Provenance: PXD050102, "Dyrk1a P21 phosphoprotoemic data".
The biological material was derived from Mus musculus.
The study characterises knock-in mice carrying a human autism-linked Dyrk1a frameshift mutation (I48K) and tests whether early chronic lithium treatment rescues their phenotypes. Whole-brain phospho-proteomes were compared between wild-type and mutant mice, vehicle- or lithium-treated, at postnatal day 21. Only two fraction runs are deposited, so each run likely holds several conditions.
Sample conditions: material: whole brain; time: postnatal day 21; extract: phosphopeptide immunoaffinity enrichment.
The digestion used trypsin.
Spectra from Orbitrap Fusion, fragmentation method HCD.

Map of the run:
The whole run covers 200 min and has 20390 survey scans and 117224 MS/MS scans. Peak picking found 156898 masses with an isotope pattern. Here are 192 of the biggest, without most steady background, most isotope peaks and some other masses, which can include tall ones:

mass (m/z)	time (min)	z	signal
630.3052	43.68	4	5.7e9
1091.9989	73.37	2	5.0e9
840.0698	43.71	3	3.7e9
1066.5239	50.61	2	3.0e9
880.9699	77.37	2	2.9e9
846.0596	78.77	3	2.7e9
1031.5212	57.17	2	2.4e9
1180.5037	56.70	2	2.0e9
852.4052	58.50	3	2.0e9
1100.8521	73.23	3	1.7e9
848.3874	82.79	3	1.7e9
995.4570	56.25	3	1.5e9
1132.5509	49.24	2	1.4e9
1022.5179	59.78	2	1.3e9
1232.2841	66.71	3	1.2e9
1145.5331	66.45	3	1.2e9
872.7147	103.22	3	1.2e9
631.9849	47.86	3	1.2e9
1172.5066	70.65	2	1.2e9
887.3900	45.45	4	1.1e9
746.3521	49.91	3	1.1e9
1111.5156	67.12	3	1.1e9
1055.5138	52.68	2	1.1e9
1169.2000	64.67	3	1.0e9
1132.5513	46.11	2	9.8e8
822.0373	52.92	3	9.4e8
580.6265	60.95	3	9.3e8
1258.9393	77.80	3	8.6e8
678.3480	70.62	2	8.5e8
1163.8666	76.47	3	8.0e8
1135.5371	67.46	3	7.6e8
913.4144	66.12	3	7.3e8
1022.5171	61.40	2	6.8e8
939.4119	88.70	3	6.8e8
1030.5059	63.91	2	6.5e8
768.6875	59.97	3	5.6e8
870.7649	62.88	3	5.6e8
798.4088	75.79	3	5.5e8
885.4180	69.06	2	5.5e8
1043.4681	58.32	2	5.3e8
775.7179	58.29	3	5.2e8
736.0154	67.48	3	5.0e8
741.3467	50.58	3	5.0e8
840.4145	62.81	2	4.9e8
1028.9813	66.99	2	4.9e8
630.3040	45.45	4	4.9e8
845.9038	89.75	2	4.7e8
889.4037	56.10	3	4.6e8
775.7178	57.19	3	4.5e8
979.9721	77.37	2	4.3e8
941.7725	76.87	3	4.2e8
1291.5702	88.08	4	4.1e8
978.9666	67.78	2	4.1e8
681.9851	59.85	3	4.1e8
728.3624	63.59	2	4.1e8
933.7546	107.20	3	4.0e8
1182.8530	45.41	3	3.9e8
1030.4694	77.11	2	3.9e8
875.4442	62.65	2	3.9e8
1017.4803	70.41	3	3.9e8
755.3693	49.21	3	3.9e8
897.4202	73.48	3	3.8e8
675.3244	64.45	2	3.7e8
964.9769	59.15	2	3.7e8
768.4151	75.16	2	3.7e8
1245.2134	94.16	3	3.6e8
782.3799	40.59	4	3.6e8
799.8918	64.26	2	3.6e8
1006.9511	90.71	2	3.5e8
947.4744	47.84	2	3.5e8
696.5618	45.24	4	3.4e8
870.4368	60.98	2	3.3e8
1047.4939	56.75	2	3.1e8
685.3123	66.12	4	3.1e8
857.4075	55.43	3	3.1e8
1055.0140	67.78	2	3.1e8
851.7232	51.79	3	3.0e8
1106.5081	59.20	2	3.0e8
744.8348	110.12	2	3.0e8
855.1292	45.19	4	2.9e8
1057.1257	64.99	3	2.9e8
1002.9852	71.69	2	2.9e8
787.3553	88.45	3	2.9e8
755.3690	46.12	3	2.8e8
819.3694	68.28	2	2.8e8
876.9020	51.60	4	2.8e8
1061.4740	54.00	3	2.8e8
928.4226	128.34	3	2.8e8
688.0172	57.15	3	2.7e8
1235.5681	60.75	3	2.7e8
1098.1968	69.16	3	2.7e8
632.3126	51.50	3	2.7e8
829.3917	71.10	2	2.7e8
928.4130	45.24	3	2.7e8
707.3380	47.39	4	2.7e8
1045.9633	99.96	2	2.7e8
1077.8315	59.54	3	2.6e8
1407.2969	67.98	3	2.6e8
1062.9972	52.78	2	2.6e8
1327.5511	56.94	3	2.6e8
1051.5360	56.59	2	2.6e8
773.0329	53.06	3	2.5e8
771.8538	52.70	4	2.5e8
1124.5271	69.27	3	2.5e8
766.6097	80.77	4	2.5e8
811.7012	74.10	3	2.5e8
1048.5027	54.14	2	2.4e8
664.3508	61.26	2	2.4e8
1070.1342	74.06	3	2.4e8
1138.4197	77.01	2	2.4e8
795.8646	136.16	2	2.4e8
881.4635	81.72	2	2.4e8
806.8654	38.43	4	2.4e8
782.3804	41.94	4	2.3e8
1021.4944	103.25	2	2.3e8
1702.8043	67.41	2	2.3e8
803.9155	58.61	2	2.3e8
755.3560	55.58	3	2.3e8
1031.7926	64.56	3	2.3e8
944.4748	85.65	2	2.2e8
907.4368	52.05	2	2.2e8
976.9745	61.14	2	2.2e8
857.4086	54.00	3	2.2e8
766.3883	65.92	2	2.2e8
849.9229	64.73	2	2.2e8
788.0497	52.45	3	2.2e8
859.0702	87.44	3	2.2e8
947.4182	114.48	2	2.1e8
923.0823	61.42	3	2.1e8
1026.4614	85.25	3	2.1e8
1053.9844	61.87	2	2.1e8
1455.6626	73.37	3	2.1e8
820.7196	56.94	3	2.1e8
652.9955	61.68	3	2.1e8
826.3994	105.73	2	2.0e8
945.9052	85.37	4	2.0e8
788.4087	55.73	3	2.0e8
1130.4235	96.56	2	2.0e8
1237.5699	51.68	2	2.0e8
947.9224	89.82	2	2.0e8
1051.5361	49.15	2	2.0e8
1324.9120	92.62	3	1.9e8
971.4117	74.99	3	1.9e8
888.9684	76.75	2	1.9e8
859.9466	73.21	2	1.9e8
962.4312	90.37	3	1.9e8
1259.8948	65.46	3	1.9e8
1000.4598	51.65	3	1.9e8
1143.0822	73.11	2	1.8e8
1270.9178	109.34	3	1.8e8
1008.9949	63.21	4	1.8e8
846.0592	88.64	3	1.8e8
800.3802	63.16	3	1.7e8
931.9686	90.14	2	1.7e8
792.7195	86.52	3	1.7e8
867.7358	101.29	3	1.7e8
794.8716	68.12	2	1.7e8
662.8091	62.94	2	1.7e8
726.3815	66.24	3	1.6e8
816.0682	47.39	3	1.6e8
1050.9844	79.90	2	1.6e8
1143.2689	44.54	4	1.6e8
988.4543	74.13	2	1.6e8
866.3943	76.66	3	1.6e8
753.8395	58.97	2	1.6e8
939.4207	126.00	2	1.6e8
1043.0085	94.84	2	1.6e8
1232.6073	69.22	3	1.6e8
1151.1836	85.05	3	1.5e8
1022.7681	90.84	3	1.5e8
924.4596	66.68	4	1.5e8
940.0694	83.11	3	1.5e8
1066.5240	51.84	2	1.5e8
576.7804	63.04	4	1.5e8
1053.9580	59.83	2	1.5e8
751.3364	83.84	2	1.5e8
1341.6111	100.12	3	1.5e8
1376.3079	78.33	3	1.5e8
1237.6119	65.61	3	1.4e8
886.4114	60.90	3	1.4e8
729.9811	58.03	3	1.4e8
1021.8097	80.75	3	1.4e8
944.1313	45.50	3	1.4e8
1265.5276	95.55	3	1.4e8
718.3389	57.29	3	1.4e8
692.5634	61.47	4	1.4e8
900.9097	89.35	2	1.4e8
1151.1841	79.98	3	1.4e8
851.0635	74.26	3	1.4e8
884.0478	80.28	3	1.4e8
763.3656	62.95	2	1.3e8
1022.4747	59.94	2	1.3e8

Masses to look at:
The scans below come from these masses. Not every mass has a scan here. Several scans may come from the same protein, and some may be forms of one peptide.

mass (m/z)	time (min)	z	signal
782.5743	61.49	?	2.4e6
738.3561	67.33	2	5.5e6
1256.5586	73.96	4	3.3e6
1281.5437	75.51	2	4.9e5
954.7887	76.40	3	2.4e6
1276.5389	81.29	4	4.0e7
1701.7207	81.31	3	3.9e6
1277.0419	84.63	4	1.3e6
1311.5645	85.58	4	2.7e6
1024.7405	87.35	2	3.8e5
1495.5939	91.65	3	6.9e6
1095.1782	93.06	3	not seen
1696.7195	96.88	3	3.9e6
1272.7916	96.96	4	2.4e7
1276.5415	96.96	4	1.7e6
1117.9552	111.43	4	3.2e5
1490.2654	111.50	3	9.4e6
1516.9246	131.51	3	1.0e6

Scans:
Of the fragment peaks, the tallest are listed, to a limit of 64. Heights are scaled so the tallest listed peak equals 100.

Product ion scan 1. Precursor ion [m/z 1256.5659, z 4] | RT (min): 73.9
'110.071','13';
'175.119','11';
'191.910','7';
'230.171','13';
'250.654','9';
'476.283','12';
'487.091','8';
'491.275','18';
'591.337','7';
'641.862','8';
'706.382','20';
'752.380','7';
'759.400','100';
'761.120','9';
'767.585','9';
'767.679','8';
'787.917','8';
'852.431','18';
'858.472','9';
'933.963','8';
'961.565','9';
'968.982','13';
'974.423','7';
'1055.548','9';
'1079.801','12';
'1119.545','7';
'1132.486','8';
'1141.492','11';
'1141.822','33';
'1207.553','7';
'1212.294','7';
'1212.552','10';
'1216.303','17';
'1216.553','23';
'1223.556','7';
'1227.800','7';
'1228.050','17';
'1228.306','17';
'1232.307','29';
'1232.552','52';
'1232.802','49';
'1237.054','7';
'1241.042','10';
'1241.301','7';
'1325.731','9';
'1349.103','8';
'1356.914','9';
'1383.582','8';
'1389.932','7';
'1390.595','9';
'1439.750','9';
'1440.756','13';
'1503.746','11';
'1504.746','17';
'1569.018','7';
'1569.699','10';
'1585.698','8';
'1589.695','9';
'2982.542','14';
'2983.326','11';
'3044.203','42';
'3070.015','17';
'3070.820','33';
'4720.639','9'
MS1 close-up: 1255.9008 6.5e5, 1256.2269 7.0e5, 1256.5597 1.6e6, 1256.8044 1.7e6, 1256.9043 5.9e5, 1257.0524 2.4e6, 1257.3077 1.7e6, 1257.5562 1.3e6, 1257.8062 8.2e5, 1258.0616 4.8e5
Fragment annotation: y1 175.119, y4 476.283, y7 759.400, y8 858.472, y10 1119.545, y14 1503.746, y14++ 752.380, b2 491.275, b5++ 591.337, b6++ 641.862, b7++ 706.382, b8++ 787.917, b9++ 852.431, b10++ 933.963, y10-CH4SO 1055.548, y14-CH4SO 1439.750, b18-H3PO4++ 1349.103, immonium H 110.071, y14-CH4SO isotope 1440.756, y14 isotope 1504.746
Best match: [TMTpro]-GEK[TMTpro]EETEYEYSGS[Phospho]EEEDDSHGEEGEPSSIM[Oxidation]NVPGESTLR (0.45); or [TMTpro]-GEK[TMTpro]EETEYEYS[Phospho]GSEEEDDSHGEEGEPSSIM[Oxidation]NVPGESTLR (0.25); or [TMTpro]-GEK[TMTpro]EETEYEYSGSEEEDDS[Phospho]HGEEGEPSSIM[Oxidation]NVPGESTLR (0.15)
The fragments leave the site open.

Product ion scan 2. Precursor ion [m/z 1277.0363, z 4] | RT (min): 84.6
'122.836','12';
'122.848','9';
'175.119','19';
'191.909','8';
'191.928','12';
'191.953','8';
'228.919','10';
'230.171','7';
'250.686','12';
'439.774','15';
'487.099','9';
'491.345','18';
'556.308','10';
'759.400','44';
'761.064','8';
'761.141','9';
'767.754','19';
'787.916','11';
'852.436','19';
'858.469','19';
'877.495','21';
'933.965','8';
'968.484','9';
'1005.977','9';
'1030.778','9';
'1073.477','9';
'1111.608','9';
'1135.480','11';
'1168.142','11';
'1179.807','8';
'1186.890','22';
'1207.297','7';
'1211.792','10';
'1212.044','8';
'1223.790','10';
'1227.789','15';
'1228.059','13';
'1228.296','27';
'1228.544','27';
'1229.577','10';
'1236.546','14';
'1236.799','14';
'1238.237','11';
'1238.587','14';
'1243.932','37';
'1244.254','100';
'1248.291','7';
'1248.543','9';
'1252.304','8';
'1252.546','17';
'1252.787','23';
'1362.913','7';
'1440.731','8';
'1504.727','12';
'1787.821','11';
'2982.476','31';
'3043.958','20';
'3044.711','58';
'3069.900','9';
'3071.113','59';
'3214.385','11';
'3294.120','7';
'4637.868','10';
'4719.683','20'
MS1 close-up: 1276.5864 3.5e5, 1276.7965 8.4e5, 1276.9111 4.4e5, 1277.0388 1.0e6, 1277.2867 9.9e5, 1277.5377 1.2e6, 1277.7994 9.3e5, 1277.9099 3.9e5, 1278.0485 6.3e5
Fragment annotation: y1 175.119, y7 759.400, y8 858.469, y14 1504.727, b8++ 787.916, b9++ 852.436, b10++ 933.965, y14-CH4SO 1440.731, b11-H2O++ 968.484
Best match: [TMTpro]-GEK[TMTpro]EETEYEYSGS[Phospho]EEEDDS[Phospho]HGEEGEPSSIM[Oxidation]N[Deamidated]VPGESTLR picked at isotope +1 (0.35)

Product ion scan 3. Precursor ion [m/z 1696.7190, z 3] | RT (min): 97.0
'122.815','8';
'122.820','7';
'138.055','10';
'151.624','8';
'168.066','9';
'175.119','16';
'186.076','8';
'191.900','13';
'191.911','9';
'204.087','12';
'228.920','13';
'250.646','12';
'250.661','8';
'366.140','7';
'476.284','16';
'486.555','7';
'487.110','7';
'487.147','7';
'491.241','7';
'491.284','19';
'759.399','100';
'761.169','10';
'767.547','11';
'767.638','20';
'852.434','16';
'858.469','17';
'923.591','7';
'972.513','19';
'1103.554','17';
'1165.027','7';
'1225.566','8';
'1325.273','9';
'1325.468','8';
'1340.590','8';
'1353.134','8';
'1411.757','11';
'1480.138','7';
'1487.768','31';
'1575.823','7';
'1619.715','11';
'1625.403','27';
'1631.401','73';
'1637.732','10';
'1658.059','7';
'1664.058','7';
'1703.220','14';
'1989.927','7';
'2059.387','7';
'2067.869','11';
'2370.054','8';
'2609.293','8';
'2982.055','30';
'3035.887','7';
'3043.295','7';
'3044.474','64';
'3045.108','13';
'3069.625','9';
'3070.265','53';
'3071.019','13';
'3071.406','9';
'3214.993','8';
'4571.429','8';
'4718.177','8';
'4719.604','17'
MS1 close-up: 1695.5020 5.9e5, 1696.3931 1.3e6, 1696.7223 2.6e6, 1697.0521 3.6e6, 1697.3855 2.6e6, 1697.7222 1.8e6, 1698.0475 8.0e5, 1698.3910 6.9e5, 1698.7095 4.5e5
Fragment annotation: y1 175.119, y4 476.284, y7 759.399, y8 858.469, y9 972.513, y10 1103.554, y14 1487.768, b2 491.284, b3 923.591, b7 1411.757, b9++ 852.434
Best match: [TMTpro]-GEK[TMTpro]EETEYEYSGS[Phospho]EEEDDS[Phospho]HGEEGEPSSIMNVPGESTLR picked at isotope +1 (0.20); or [TMTpro]-GEK[TMTpro]EETEYEY[Phospho]SGSEEEDDS[Phospho]HGEEGEPSSIMNVPGESTLR picked at isotope +1 (0.15); or [TMTpro]-GEK[TMTpro]EETEYEYS[Phospho]GSEEEDDS[Phospho]HGEEGEPSSIMNVPGESTLR picked at isotope +1 (0.15); or [TMTpro]-GEK[TMTpro]EETEYEYS[Phospho]GS[Phospho]EEEDDSHGEEGEPSSIMNVPGESTLR picked at isotope +1 (0.10)
The fragments leave the site open.

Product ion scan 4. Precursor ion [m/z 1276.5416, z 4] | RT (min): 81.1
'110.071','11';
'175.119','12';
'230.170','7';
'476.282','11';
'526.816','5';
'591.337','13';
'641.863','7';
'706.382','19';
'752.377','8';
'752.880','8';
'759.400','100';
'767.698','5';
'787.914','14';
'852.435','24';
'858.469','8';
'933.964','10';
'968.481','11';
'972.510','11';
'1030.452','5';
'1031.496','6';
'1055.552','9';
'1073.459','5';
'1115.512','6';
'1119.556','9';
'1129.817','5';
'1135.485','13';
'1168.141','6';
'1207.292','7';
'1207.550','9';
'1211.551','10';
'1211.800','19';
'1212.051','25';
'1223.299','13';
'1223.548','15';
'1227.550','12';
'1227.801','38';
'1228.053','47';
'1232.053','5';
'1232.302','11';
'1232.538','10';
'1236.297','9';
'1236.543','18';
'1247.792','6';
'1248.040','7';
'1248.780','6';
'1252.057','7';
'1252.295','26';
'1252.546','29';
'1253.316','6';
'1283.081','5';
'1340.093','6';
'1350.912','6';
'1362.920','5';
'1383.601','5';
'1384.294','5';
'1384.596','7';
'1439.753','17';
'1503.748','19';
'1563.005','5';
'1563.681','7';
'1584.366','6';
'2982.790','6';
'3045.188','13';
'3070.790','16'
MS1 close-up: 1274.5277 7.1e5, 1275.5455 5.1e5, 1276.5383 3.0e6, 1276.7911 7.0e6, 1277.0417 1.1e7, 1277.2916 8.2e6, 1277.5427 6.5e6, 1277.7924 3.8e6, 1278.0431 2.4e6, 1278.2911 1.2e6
Fragment annotation: y1 175.119, y4 476.282, y7 759.400, y8 858.469, y9 972.510, y10 1119.556, y14 1503.748, y14++ 752.377, b4++ 526.816, b5++ 591.337, b6++ 641.863, b7++ 706.382, b8++ 787.914, b9++ 852.435, b10++ 933.964, y10-CH4SO 1055.552, y14-CH4SO 1439.753, b11-H3PO4++ 968.481, immonium H 110.071, y14++ isotope 752.880
Best match: [TMTpro]-GEK[TMTpro]EETEYEYS[Phospho]GSEEEDDS[Phospho]HGEEGEPSSIM[Oxidation]NVPGESTLR (0.40); or [TMTpro]-GEK[TMTpro]EETEYEYS[Phospho]GS[Phospho]EEEDDSHGEEGEPSSIM[Oxidation]NVPGESTLR (0.30); or [TMTpro]-GEK[TMTpro]EETEYEYSGS[Phospho]EEEDDS[Phospho]HGEEGEPSSIM[Oxidation]NVPGESTLR (0.15)
The fragments leave the site open.

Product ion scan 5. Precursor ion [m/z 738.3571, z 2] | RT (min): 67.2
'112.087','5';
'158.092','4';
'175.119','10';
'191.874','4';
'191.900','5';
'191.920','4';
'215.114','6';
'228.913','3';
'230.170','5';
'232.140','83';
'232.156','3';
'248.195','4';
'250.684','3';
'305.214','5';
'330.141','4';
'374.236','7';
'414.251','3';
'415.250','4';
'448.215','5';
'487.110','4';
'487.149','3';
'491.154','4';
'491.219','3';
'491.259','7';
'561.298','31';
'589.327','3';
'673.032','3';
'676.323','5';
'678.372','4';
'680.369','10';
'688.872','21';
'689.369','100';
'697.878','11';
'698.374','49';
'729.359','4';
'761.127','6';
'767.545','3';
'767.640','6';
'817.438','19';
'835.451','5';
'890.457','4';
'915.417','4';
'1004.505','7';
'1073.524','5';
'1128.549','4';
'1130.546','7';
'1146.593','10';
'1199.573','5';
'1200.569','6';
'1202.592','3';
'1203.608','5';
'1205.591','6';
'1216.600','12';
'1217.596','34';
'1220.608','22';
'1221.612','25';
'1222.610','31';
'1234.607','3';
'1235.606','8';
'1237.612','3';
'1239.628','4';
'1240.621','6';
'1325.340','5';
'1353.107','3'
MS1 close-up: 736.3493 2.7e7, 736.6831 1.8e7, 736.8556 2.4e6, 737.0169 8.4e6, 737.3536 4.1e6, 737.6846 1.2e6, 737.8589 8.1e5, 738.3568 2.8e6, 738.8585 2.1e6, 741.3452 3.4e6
Fragment annotation: y1 175.119, y2 232.140, y4 448.215, y5 561.298, y6 676.323, y8 890.457, y9 1004.505, b5 915.417, y1-NH3 158.092, y2-NH3 215.114, y3-NH3 330.141, b3-H3PO4 589.327, b5-H3PO4 817.438, b8-H3PO4 1146.593, b9-H3PO4 1203.608, precursor-H3PO4++ 689.369, immonium R-NH3 112.087, intact tag 305.214
Best match: [TMTpro]-S[Phospho]NTLDITDGR (0.99)

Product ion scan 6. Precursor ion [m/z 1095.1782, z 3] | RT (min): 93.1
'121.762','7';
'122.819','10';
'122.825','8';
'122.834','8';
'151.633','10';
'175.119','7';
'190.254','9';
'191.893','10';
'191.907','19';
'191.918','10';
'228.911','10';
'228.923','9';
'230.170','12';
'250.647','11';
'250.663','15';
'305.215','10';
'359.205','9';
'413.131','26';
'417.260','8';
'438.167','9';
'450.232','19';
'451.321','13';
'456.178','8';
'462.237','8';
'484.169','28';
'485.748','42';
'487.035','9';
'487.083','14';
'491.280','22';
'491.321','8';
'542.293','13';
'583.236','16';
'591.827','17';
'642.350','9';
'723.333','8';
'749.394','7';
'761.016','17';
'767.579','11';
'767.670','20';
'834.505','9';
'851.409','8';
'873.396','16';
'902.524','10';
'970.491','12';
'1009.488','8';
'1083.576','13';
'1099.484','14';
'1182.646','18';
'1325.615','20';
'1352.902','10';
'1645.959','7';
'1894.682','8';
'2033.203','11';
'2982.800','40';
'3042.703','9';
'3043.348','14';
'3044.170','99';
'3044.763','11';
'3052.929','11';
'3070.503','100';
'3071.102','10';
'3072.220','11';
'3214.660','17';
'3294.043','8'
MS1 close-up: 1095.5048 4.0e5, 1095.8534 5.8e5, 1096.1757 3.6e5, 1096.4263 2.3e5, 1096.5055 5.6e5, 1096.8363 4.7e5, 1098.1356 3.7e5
Fragment annotation: y1 175.119, y7 873.396, y9 1099.484, b3 642.350, b5++ 450.232, b6 970.491, b6++ 485.748, b7 1083.576, b7++ 542.293, b8 1182.646, b8++ 591.827, intact tag 305.215
Best match: [TMTpro]-EHAQEAIVWQQPPPTS[Phospho]PEPLEDEDR picked at isotope +1 (0.75); or [TMTpro]-EHAQEAIVWQQPPPT[Phospho]SPEPLEDEDR picked at isotope +1 (0.05); or [TMTpro]-EHAQEAIVWQ[Deamidated]QPPPT[Phospho]SPEPLEDEDR (0.05)

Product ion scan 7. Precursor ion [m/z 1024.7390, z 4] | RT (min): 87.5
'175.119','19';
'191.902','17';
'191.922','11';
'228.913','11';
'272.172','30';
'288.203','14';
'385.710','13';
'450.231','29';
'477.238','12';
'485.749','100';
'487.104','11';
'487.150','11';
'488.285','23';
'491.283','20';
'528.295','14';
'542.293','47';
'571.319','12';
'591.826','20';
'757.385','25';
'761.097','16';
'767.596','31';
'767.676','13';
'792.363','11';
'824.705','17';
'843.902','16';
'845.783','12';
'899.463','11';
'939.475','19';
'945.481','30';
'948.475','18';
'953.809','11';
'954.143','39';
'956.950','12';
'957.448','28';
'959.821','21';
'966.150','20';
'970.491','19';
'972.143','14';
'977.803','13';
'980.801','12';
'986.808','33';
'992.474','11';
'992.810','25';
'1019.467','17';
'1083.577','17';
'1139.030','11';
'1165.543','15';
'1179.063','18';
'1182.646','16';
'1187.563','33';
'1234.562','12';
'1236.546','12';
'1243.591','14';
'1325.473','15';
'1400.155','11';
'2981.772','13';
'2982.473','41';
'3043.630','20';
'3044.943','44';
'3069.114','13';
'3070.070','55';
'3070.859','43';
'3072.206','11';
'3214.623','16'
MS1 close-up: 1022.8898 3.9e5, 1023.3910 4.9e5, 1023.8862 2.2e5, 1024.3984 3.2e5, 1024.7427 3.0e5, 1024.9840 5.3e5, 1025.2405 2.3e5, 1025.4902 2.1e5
Fragment annotation: y1 175.119, y2 288.203, y4 488.285, y14++ 843.902, y16++ 956.950, y20+++ 792.363, y21++ 1236.546, y21+++ 824.705, b2 571.319, b4++ 385.710, b5 899.463, b5++ 450.231, b6 970.491, b6++ 485.749, b7 1083.577, b7++ 542.293, b8 1182.646, b8++ 591.826, y20-H3PO4++ 1139.030, y21-H3PO4++ 1187.563, b6-NH3++ 477.238
Best match: [TMTpro]-EHAQEAIVWQQPPPTS[Phospho]PEPLEDEDRQTDAELR (0.80); or [TMTpro]-EHAQEAIVWQQPPPT[Phospho]SPEPLEDEDRQTDAELR (0.10)
The fragments leave the site open.

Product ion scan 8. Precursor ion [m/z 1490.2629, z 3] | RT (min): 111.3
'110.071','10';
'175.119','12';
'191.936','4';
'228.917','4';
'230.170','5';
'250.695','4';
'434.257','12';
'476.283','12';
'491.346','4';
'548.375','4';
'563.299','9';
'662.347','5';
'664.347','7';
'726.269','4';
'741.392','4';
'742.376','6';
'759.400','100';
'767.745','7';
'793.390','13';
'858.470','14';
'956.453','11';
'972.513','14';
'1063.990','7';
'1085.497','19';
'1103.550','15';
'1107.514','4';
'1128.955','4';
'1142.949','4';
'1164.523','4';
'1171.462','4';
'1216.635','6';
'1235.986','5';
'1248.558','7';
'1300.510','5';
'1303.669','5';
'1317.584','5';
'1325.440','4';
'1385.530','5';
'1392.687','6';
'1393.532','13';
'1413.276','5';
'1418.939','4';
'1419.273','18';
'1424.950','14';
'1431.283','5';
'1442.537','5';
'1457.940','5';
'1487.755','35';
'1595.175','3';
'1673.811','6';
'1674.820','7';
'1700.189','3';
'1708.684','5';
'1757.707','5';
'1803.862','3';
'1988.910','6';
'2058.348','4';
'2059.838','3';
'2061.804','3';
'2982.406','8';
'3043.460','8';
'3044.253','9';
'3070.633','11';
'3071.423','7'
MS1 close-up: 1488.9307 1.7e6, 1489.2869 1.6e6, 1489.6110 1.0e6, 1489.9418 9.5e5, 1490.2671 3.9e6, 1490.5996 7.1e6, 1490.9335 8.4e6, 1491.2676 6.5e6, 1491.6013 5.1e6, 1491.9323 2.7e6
Fragment annotation: y1 175.119, y4 476.283, y6 662.347, y7 759.400, y8 858.470, y9 972.513, y10 1103.550, y11 1216.635, y12 1303.669, y14 1487.755, y16 1673.811, y19 1988.910, y22++ 1164.523, b1 434.257, b2 563.299, b3 664.347, b4 793.390, b5 956.453, b6 1085.497, b7 1248.558, y7-H2O 741.392, y7-NH3 742.376, b8-H3PO4 1317.584, b22-H3PO4++ 1442.537, immonium H 110.071, y16 isotope 1674.820
Best match: [TMTpro]-EETEYEYS[Phospho]GS[Phospho]EEEDDSHGEEGEPSSIMNVPGESTLR (0.80); or [TMTpro]-EETEYEYS[Phospho]GSEEEDDS[Phospho]HGEEGEPSSIMNVPGESTLR (0.10); or [TMTpro]-EETEYEYSGS[Phospho]EEEDDS[Phospho]HGEEGEPSSIMNVPGESTLR (0.05)
The fragments leave the site open.

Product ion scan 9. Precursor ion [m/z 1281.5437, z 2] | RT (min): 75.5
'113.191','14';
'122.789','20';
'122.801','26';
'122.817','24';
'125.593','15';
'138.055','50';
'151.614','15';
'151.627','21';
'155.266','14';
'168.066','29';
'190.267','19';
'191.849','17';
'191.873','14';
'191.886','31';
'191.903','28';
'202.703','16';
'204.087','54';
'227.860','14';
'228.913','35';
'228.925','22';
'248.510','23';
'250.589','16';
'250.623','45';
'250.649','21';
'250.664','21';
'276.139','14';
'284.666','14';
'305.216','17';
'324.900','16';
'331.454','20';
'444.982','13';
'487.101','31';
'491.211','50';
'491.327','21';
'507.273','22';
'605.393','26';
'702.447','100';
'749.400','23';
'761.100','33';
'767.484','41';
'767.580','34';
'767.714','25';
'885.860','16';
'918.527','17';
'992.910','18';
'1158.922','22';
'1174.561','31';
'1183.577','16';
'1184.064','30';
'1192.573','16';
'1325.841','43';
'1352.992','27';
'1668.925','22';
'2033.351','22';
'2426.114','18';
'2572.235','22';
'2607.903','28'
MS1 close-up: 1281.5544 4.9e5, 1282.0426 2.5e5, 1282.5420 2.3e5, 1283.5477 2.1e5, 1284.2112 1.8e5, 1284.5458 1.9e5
Fragment annotation: y3 605.393, y4 702.447, y6 918.527, b2 507.273, b4 749.400, intact tag 305.216
Best match: [TMTpro]-SDIES[Phospho]S[Phospho]SDDEDSEPPGK[TMTpro] (0.40); or [TMTpro]-SDIES[Phospho]SS[Phospho]DDEDSEPPGK[TMTpro] (0.35); or [TMTpro]-SDIESS[Phospho]S[Phospho]DDEDSEPPGK[TMTpro] (0.15)
The fragments leave the site open.

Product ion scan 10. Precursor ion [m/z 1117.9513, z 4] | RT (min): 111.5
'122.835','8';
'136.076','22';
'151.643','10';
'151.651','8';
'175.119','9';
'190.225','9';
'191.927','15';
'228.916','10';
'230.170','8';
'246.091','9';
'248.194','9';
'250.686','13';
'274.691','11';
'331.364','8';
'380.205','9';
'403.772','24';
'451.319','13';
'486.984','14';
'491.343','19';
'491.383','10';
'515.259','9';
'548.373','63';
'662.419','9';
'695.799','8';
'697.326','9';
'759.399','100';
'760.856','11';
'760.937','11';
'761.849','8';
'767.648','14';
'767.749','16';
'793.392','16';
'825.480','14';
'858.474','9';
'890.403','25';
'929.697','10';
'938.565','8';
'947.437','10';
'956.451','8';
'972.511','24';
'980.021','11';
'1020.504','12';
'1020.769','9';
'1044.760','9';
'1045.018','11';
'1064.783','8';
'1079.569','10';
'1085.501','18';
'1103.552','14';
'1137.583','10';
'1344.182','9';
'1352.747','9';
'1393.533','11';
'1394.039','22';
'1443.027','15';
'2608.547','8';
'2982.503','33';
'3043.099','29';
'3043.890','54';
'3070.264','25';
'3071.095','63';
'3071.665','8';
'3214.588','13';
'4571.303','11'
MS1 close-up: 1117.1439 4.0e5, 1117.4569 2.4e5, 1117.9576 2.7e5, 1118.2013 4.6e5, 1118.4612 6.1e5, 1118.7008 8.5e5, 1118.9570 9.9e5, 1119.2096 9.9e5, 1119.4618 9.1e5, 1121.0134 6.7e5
Fragment annotation: -
Best match: no peptide assigned

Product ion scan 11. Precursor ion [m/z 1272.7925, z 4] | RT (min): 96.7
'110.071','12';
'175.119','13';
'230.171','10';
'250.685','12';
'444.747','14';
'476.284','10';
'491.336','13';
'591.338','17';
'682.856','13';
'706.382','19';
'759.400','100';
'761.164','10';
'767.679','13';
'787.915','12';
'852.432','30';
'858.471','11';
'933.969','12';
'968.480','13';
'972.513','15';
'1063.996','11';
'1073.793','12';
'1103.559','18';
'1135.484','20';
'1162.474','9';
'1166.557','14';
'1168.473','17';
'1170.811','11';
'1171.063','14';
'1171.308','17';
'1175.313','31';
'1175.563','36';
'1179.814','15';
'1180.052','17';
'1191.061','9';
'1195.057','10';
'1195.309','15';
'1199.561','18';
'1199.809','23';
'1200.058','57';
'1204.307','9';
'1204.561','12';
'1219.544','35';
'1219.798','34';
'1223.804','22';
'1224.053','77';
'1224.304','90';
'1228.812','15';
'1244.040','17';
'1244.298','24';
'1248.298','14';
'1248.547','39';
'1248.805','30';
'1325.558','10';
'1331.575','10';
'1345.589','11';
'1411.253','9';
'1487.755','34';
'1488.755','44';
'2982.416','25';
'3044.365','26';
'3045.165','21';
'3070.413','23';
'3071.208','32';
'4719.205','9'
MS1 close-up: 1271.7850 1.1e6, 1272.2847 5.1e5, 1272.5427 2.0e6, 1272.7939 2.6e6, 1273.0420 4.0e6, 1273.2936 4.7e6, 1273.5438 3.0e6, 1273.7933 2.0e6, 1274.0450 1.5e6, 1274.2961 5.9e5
Fragment annotation: y1 175.119, y4 476.284, y7 759.400, y8 858.471, y9 972.513, y10 1103.559, y14 1487.755, b5++ 591.338, b7++ 706.382, b8++ 787.915, b9++ 852.432, b10++ 933.969, b11-H3PO4++ 968.480, b17-H3PO4++ 1331.575, immonium H 110.071, y14 isotope 1488.755
Best match: [TMTpro]-GEK[TMTpro]EETEYEYS[Phospho]GS[Phospho]EEEDDSHGEEGEPSSIMNVPGESTLR picked at isotope +1 (0.55); or [TMTpro]-GEK[TMTpro]EETEYEYS[Phospho]GSEEEDDS[Phospho]HGEEGEPSSIMNVPGESTLR picked at isotope +1 (0.20); or [TMTpro]-GEK[TMTpro]EETEYEYSGS[Phospho]EEEDDS[Phospho]HGEEGEPSSIMNVPGESTLR picked at isotope +1 (0.05)
The fragments leave the site open.

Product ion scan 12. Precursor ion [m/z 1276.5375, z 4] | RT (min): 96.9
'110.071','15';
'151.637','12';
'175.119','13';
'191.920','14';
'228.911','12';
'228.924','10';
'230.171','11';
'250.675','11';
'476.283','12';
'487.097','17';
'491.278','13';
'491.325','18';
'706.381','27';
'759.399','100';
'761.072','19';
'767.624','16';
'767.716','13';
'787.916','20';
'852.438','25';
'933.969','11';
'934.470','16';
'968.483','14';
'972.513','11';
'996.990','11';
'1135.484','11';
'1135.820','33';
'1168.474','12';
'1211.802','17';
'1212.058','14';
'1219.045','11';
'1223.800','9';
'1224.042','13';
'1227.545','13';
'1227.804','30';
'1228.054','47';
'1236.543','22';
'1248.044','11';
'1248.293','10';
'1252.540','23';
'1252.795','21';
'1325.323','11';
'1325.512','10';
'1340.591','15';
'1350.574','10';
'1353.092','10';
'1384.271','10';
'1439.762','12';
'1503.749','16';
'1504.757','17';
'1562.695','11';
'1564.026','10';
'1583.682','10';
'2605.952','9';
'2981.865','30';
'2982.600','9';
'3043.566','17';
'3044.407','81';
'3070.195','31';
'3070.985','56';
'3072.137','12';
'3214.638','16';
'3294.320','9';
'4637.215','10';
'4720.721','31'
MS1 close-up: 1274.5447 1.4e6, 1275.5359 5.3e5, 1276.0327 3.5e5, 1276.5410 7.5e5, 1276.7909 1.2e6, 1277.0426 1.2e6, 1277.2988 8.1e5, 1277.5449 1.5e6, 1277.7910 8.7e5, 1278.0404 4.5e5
Fragment annotation: y1 175.119, y4 476.283, y7 759.399, y9 972.513, y14 1503.749, y28 3070.195, b2 491.278, b7++ 706.381, b8++ 787.916, b9++ 852.438, b10++ 933.969, b17++ 1340.591, b11-H3PO4++ 968.483, b12-H3PO4++ 996.990, immonium H 110.071, b10++ isotope 934.470, y14 isotope 1504.757
Best match: [TMTpro]-GEK[TMTpro]EETEYEYS[Phospho]GSEEEDDS[Phospho]HGEEGEPSSIM[Oxidation]NVPGESTLR (0.50); or [TMTpro]-GEK[TMTpro]EETEYEYS[Phospho]GS[Phospho]EEEDDSHGEEGEPSSIM[Oxidation]NVPGESTLR (0.30)
The fragments leave the site open.

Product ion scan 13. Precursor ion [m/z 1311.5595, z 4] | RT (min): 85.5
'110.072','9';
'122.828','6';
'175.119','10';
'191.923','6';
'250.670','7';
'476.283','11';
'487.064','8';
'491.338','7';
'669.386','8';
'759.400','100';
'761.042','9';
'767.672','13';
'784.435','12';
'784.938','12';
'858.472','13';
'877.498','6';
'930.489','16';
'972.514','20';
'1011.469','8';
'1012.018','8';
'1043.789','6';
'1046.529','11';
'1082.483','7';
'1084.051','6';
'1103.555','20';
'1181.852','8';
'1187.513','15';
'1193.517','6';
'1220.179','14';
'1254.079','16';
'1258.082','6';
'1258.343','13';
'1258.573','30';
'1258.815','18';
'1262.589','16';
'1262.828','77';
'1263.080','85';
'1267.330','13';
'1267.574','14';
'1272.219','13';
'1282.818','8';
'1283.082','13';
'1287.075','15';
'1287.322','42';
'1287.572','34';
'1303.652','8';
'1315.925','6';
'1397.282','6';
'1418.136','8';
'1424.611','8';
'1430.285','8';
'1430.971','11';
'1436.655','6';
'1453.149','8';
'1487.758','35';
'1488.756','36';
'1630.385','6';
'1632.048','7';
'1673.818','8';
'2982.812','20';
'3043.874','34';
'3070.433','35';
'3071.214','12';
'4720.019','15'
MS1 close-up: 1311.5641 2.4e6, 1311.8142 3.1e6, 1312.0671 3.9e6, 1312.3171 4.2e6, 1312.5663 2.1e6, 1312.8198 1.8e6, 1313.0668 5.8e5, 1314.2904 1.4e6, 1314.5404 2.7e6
Fragment annotation: y1 175.119, y4 476.283, y7 759.400, y8 858.472, y9 972.514, y10 1103.555, y14 1487.758, y16 1673.818, b6++ 669.386, b8++ 784.435, b10++ 930.489, b11++ 1012.018, b2-H2O++ 250.670, b12-H3PO4++ 1046.529, b16-H3PO4++ 1287.572, precursor-H3PO4++++ 1287.075, immonium H 110.072, b8++ isotope 784.938, precursor-H3PO4++++ isotope 1287.322, y14 isotope 1488.756
Best match: [TMTpro]-RGEK[TMTpro]EETEYEYS[Phospho]GS[Phospho]EEEDDSHGEEGEPSSIMNVPGESTLR (0.40); or [TMTpro]-RGEK[TMTpro]EETEYEYS[Phospho]GSEEEDDS[Phospho]HGEEGEPSSIMNVPGESTLR (0.30); or [TMTpro]-RGEK[TMTpro]EETEYEYSGS[Phospho]EEEDDS[Phospho]HGEEGEPSSIMNVPGESTLR (0.15)
The fragments leave the site open.

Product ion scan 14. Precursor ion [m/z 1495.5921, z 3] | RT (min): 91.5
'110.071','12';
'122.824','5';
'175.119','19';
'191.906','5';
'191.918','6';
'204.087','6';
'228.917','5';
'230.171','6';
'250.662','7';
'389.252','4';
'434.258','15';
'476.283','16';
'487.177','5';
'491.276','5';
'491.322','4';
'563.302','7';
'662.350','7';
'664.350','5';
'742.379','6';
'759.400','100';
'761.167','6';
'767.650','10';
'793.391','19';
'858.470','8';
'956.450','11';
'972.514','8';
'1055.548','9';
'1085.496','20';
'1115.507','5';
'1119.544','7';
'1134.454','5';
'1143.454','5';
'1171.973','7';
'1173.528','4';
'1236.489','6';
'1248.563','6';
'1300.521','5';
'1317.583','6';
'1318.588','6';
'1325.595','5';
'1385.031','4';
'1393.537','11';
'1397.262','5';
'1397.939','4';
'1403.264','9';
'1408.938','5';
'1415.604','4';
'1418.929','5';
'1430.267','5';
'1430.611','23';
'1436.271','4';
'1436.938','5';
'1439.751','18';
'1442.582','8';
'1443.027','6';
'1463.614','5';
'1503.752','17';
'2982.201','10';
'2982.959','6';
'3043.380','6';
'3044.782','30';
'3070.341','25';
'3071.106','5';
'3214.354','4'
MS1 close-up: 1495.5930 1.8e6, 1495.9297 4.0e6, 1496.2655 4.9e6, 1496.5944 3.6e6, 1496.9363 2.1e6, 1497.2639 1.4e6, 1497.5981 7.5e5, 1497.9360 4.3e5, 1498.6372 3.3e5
Fragment annotation: y1 175.119, y3 389.252, y4 476.283, y6 662.350, y7 759.400, y8 858.470, y9 972.514, y10 1119.544, y14 1503.752, b1 434.258, b2 563.302, b3 664.350, b4 793.391, b5 956.450, b6 1085.496, b7 1248.563, y7-NH3 742.379, y10-CH4SO 1055.548, y14-CH4SO 1439.751, b8-H2O 1317.583, immonium H 110.071, b8-H2O isotope 1318.588
Best match: [TMTpro]-EETEYEYSGS[Phospho]EEEDDS[Phospho]HGEEGEPSSIM[Oxidation]NVPGESTLR (0.30); or [TMTpro]-EETEYEYS[Phospho]GS[Phospho]EEEDDSHGEEGEPSSIM[Oxidation]NVPGESTLR (0.30); or [TMTpro]-EETEYEYS[Phospho]GSEEEDDS[Phospho]HGEEGEPSSIM[Oxidation]NVPGESTLR (0.25)
The fragments leave the site open.

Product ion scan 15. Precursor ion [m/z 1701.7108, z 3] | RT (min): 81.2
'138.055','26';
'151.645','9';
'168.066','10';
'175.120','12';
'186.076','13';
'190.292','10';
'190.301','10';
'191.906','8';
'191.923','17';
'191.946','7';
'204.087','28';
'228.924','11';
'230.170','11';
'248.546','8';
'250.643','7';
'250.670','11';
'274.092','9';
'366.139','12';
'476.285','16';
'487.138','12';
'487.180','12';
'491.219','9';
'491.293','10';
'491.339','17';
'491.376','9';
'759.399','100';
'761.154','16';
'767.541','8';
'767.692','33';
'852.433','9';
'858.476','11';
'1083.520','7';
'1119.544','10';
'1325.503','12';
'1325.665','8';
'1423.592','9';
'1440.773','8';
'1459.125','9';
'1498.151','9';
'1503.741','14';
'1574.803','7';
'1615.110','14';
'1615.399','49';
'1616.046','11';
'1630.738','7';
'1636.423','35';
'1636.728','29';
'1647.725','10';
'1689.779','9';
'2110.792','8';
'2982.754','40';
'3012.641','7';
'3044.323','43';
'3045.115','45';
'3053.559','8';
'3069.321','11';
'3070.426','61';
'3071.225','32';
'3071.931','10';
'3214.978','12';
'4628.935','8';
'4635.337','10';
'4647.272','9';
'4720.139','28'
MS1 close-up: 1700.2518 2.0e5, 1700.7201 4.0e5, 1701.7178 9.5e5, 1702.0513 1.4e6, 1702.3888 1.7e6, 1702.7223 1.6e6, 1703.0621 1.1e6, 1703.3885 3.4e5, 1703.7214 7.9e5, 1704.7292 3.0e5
Fragment annotation: y1 175.120, y4 476.285, y7 759.399, y8 858.476, y10 1119.544, y14 1503.741, y16 1689.779, y26++ 1423.592, b8 1574.803, b9++ 852.433
Best match: [TMTpro]-GEK[TMTpro]EETEYEYS[Phospho]GS[Phospho]EEEDDSHGEEGEPSSIM[Oxidation]NVPGESTLR (0.25); or [TMTpro]-GEK[TMTpro]EETEYEY[Phospho]SGS[Phospho]EEEDDSHGEEGEPSSIM[Oxidation]NVPGESTLR (0.20); or [TMTpro]-GEK[TMTpro]EETEYEY[Phospho]S[Phospho]GSEEEDDSHGEEGEPSSIM[Oxidation]NVPGESTLR (0.15); or [TMTpro]-GEK[TMTpro]EETEYEYS[Phospho]GSEEEDDS[Phospho]HGEEGEPSSIM[Oxidation]NVPGESTLR (0.10)
The fragments leave the site open.

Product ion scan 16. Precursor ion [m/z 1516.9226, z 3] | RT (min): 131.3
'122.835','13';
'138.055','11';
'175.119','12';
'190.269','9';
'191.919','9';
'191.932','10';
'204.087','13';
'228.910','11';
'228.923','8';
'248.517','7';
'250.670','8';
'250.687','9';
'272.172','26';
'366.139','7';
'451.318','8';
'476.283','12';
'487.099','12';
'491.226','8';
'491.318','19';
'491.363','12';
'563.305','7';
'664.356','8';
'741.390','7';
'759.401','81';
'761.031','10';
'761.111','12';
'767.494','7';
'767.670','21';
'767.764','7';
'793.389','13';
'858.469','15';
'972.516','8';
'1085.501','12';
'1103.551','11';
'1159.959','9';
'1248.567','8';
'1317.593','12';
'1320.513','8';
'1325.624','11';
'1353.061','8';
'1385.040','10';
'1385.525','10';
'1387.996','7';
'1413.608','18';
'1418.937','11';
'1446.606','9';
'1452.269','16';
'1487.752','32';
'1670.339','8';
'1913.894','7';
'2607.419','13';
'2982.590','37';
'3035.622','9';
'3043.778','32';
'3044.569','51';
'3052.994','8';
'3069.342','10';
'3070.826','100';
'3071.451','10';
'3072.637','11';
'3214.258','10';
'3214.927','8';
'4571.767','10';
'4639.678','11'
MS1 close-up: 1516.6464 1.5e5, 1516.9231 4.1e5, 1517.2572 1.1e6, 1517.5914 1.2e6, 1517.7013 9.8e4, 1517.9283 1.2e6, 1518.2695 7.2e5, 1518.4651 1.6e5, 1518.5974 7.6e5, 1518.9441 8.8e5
Fragment annotation: y1 175.119, y4 476.283, y7 759.401, y8 858.469, y9 972.516, y10 1103.551, y14 1487.752, b2 563.305, b3 664.356, b4 793.389, b6 1085.501, b7 1248.567, y7-H2O 741.390, y18-H2O 1913.894, b8-H3PO4 1317.593
Best match: [TMTpro]-EETEYEYS[Phospho]GS[Phospho]EEEDDS[Phospho]HGEEGEPSSIMNVPGESTLR (0.30)

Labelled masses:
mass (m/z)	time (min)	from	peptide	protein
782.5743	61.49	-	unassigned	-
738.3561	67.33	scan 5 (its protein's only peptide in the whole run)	[TMTpro]-S[Phospho]NTLDITDGR	Fryl (rests on one peptide)
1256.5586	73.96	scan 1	[TMTpro]-GEK[TMTpro]EETEYEYSGS[Phospho]EEEDDSHGEEGEPSSIM[Oxidation]NVPGESTLR (site uncertain)	Mink1
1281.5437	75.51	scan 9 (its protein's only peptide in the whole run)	[TMTpro]-SDIES[Phospho]S[Phospho]SDDEDSEPPGK[TMTpro] (site uncertain)	Cers6 (rests on one peptide)
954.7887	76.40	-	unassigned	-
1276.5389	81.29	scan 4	[TMTpro]-GEK[TMTpro]EETEYEYS[Phospho]GSEEEDDS[Phospho]HGEEGEPSSIM[Oxidation]NVPGESTLR (site uncertain)	Mink1
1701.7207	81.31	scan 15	[TMTpro]-GEK[TMTpro]EETEYEYS[Phospho]GS[Phospho]EEEDDSHGEEGEPSSIM[Oxidation]NVPGESTLR (only a guess)	Mink1, if the peptide is right
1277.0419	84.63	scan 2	[TMTpro]-GEK[TMTpro]EETEYEYSGS[Phospho]EEEDDS[Phospho]HGEEGEPSSIM[Oxidation]N[Deamidated]VPGESTLR picked at isotope +1 (only a guess)	Mink1, if the peptide is right
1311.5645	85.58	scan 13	[TMTpro]-RGEK[TMTpro]EETEYEYS[Phospho]GS[Phospho]EEEDDSHGEEGEPSSIMNVPGESTLR (site uncertain)	Mink1
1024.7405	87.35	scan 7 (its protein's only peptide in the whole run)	[TMTpro]-EHAQEAIVWQQPPPTS[Phospho]PEPLEDEDRQTDAELR (site uncertain)	Ppp1r16a (rests on one peptide)
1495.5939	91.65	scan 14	[TMTpro]-EETEYEYSGS[Phospho]EEEDDS[Phospho]HGEEGEPSSIM[Oxidation]NVPGESTLR (site uncertain)	Mink1
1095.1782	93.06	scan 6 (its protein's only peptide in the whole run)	[TMTpro]-EHAQEAIVWQQPPPTS[Phospho]PEPLEDEDR picked at isotope +1 (modification uncertain)	Ppp1r16a (rests on one peptide)
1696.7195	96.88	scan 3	[TMTpro]-GEK[TMTpro]EETEYEYSGS[Phospho]EEEDDS[Phospho]HGEEGEPSSIMNVPGESTLR picked at isotope +1 (only a guess)	Mink1, if the peptide is right
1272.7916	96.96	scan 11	[TMTpro]-GEK[TMTpro]EETEYEYS[Phospho]GS[Phospho]EEEDDSHGEEGEPSSIMNVPGESTLR picked at isotope +1 (site uncertain)	Mink1
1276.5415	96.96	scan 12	[TMTpro]-GEK[TMTpro]EETEYEYS[Phospho]GSEEEDDS[Phospho]HGEEGEPSSIM[Oxidation]NVPGESTLR (uncertain)	Mink1, if the peptide is right
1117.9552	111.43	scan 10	unassigned	-
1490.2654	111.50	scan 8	[TMTpro]-EETEYEYS[Phospho]GS[Phospho]EEEDDSHGEEGEPSSIMNVPGESTLR (site uncertain)	Mink1
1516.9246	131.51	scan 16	[TMTpro]-EETEYEYS[Phospho]GS[Phospho]EEEDDS[Phospho]HGEEGEPSSIMNVPGESTLR (only a guess)	Mink1, if the peptide is right

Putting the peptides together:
- Scans 1, 4, 8, 11, 13 and 14: 3 peptides of Misshapen-like kinase 1 (Mink1, Q9JM52). These scans cover residues 313-352 of its 1308 residues. Scans 2, 3, 12, 15 and 16 may belong here too.
- Scans 6 and 7: 2 peptides of Protein phosphatase 1 regulatory subunit 16A (Ppp1r16a, Q923M0). These scans cover residues 364-395 of its 524 residues.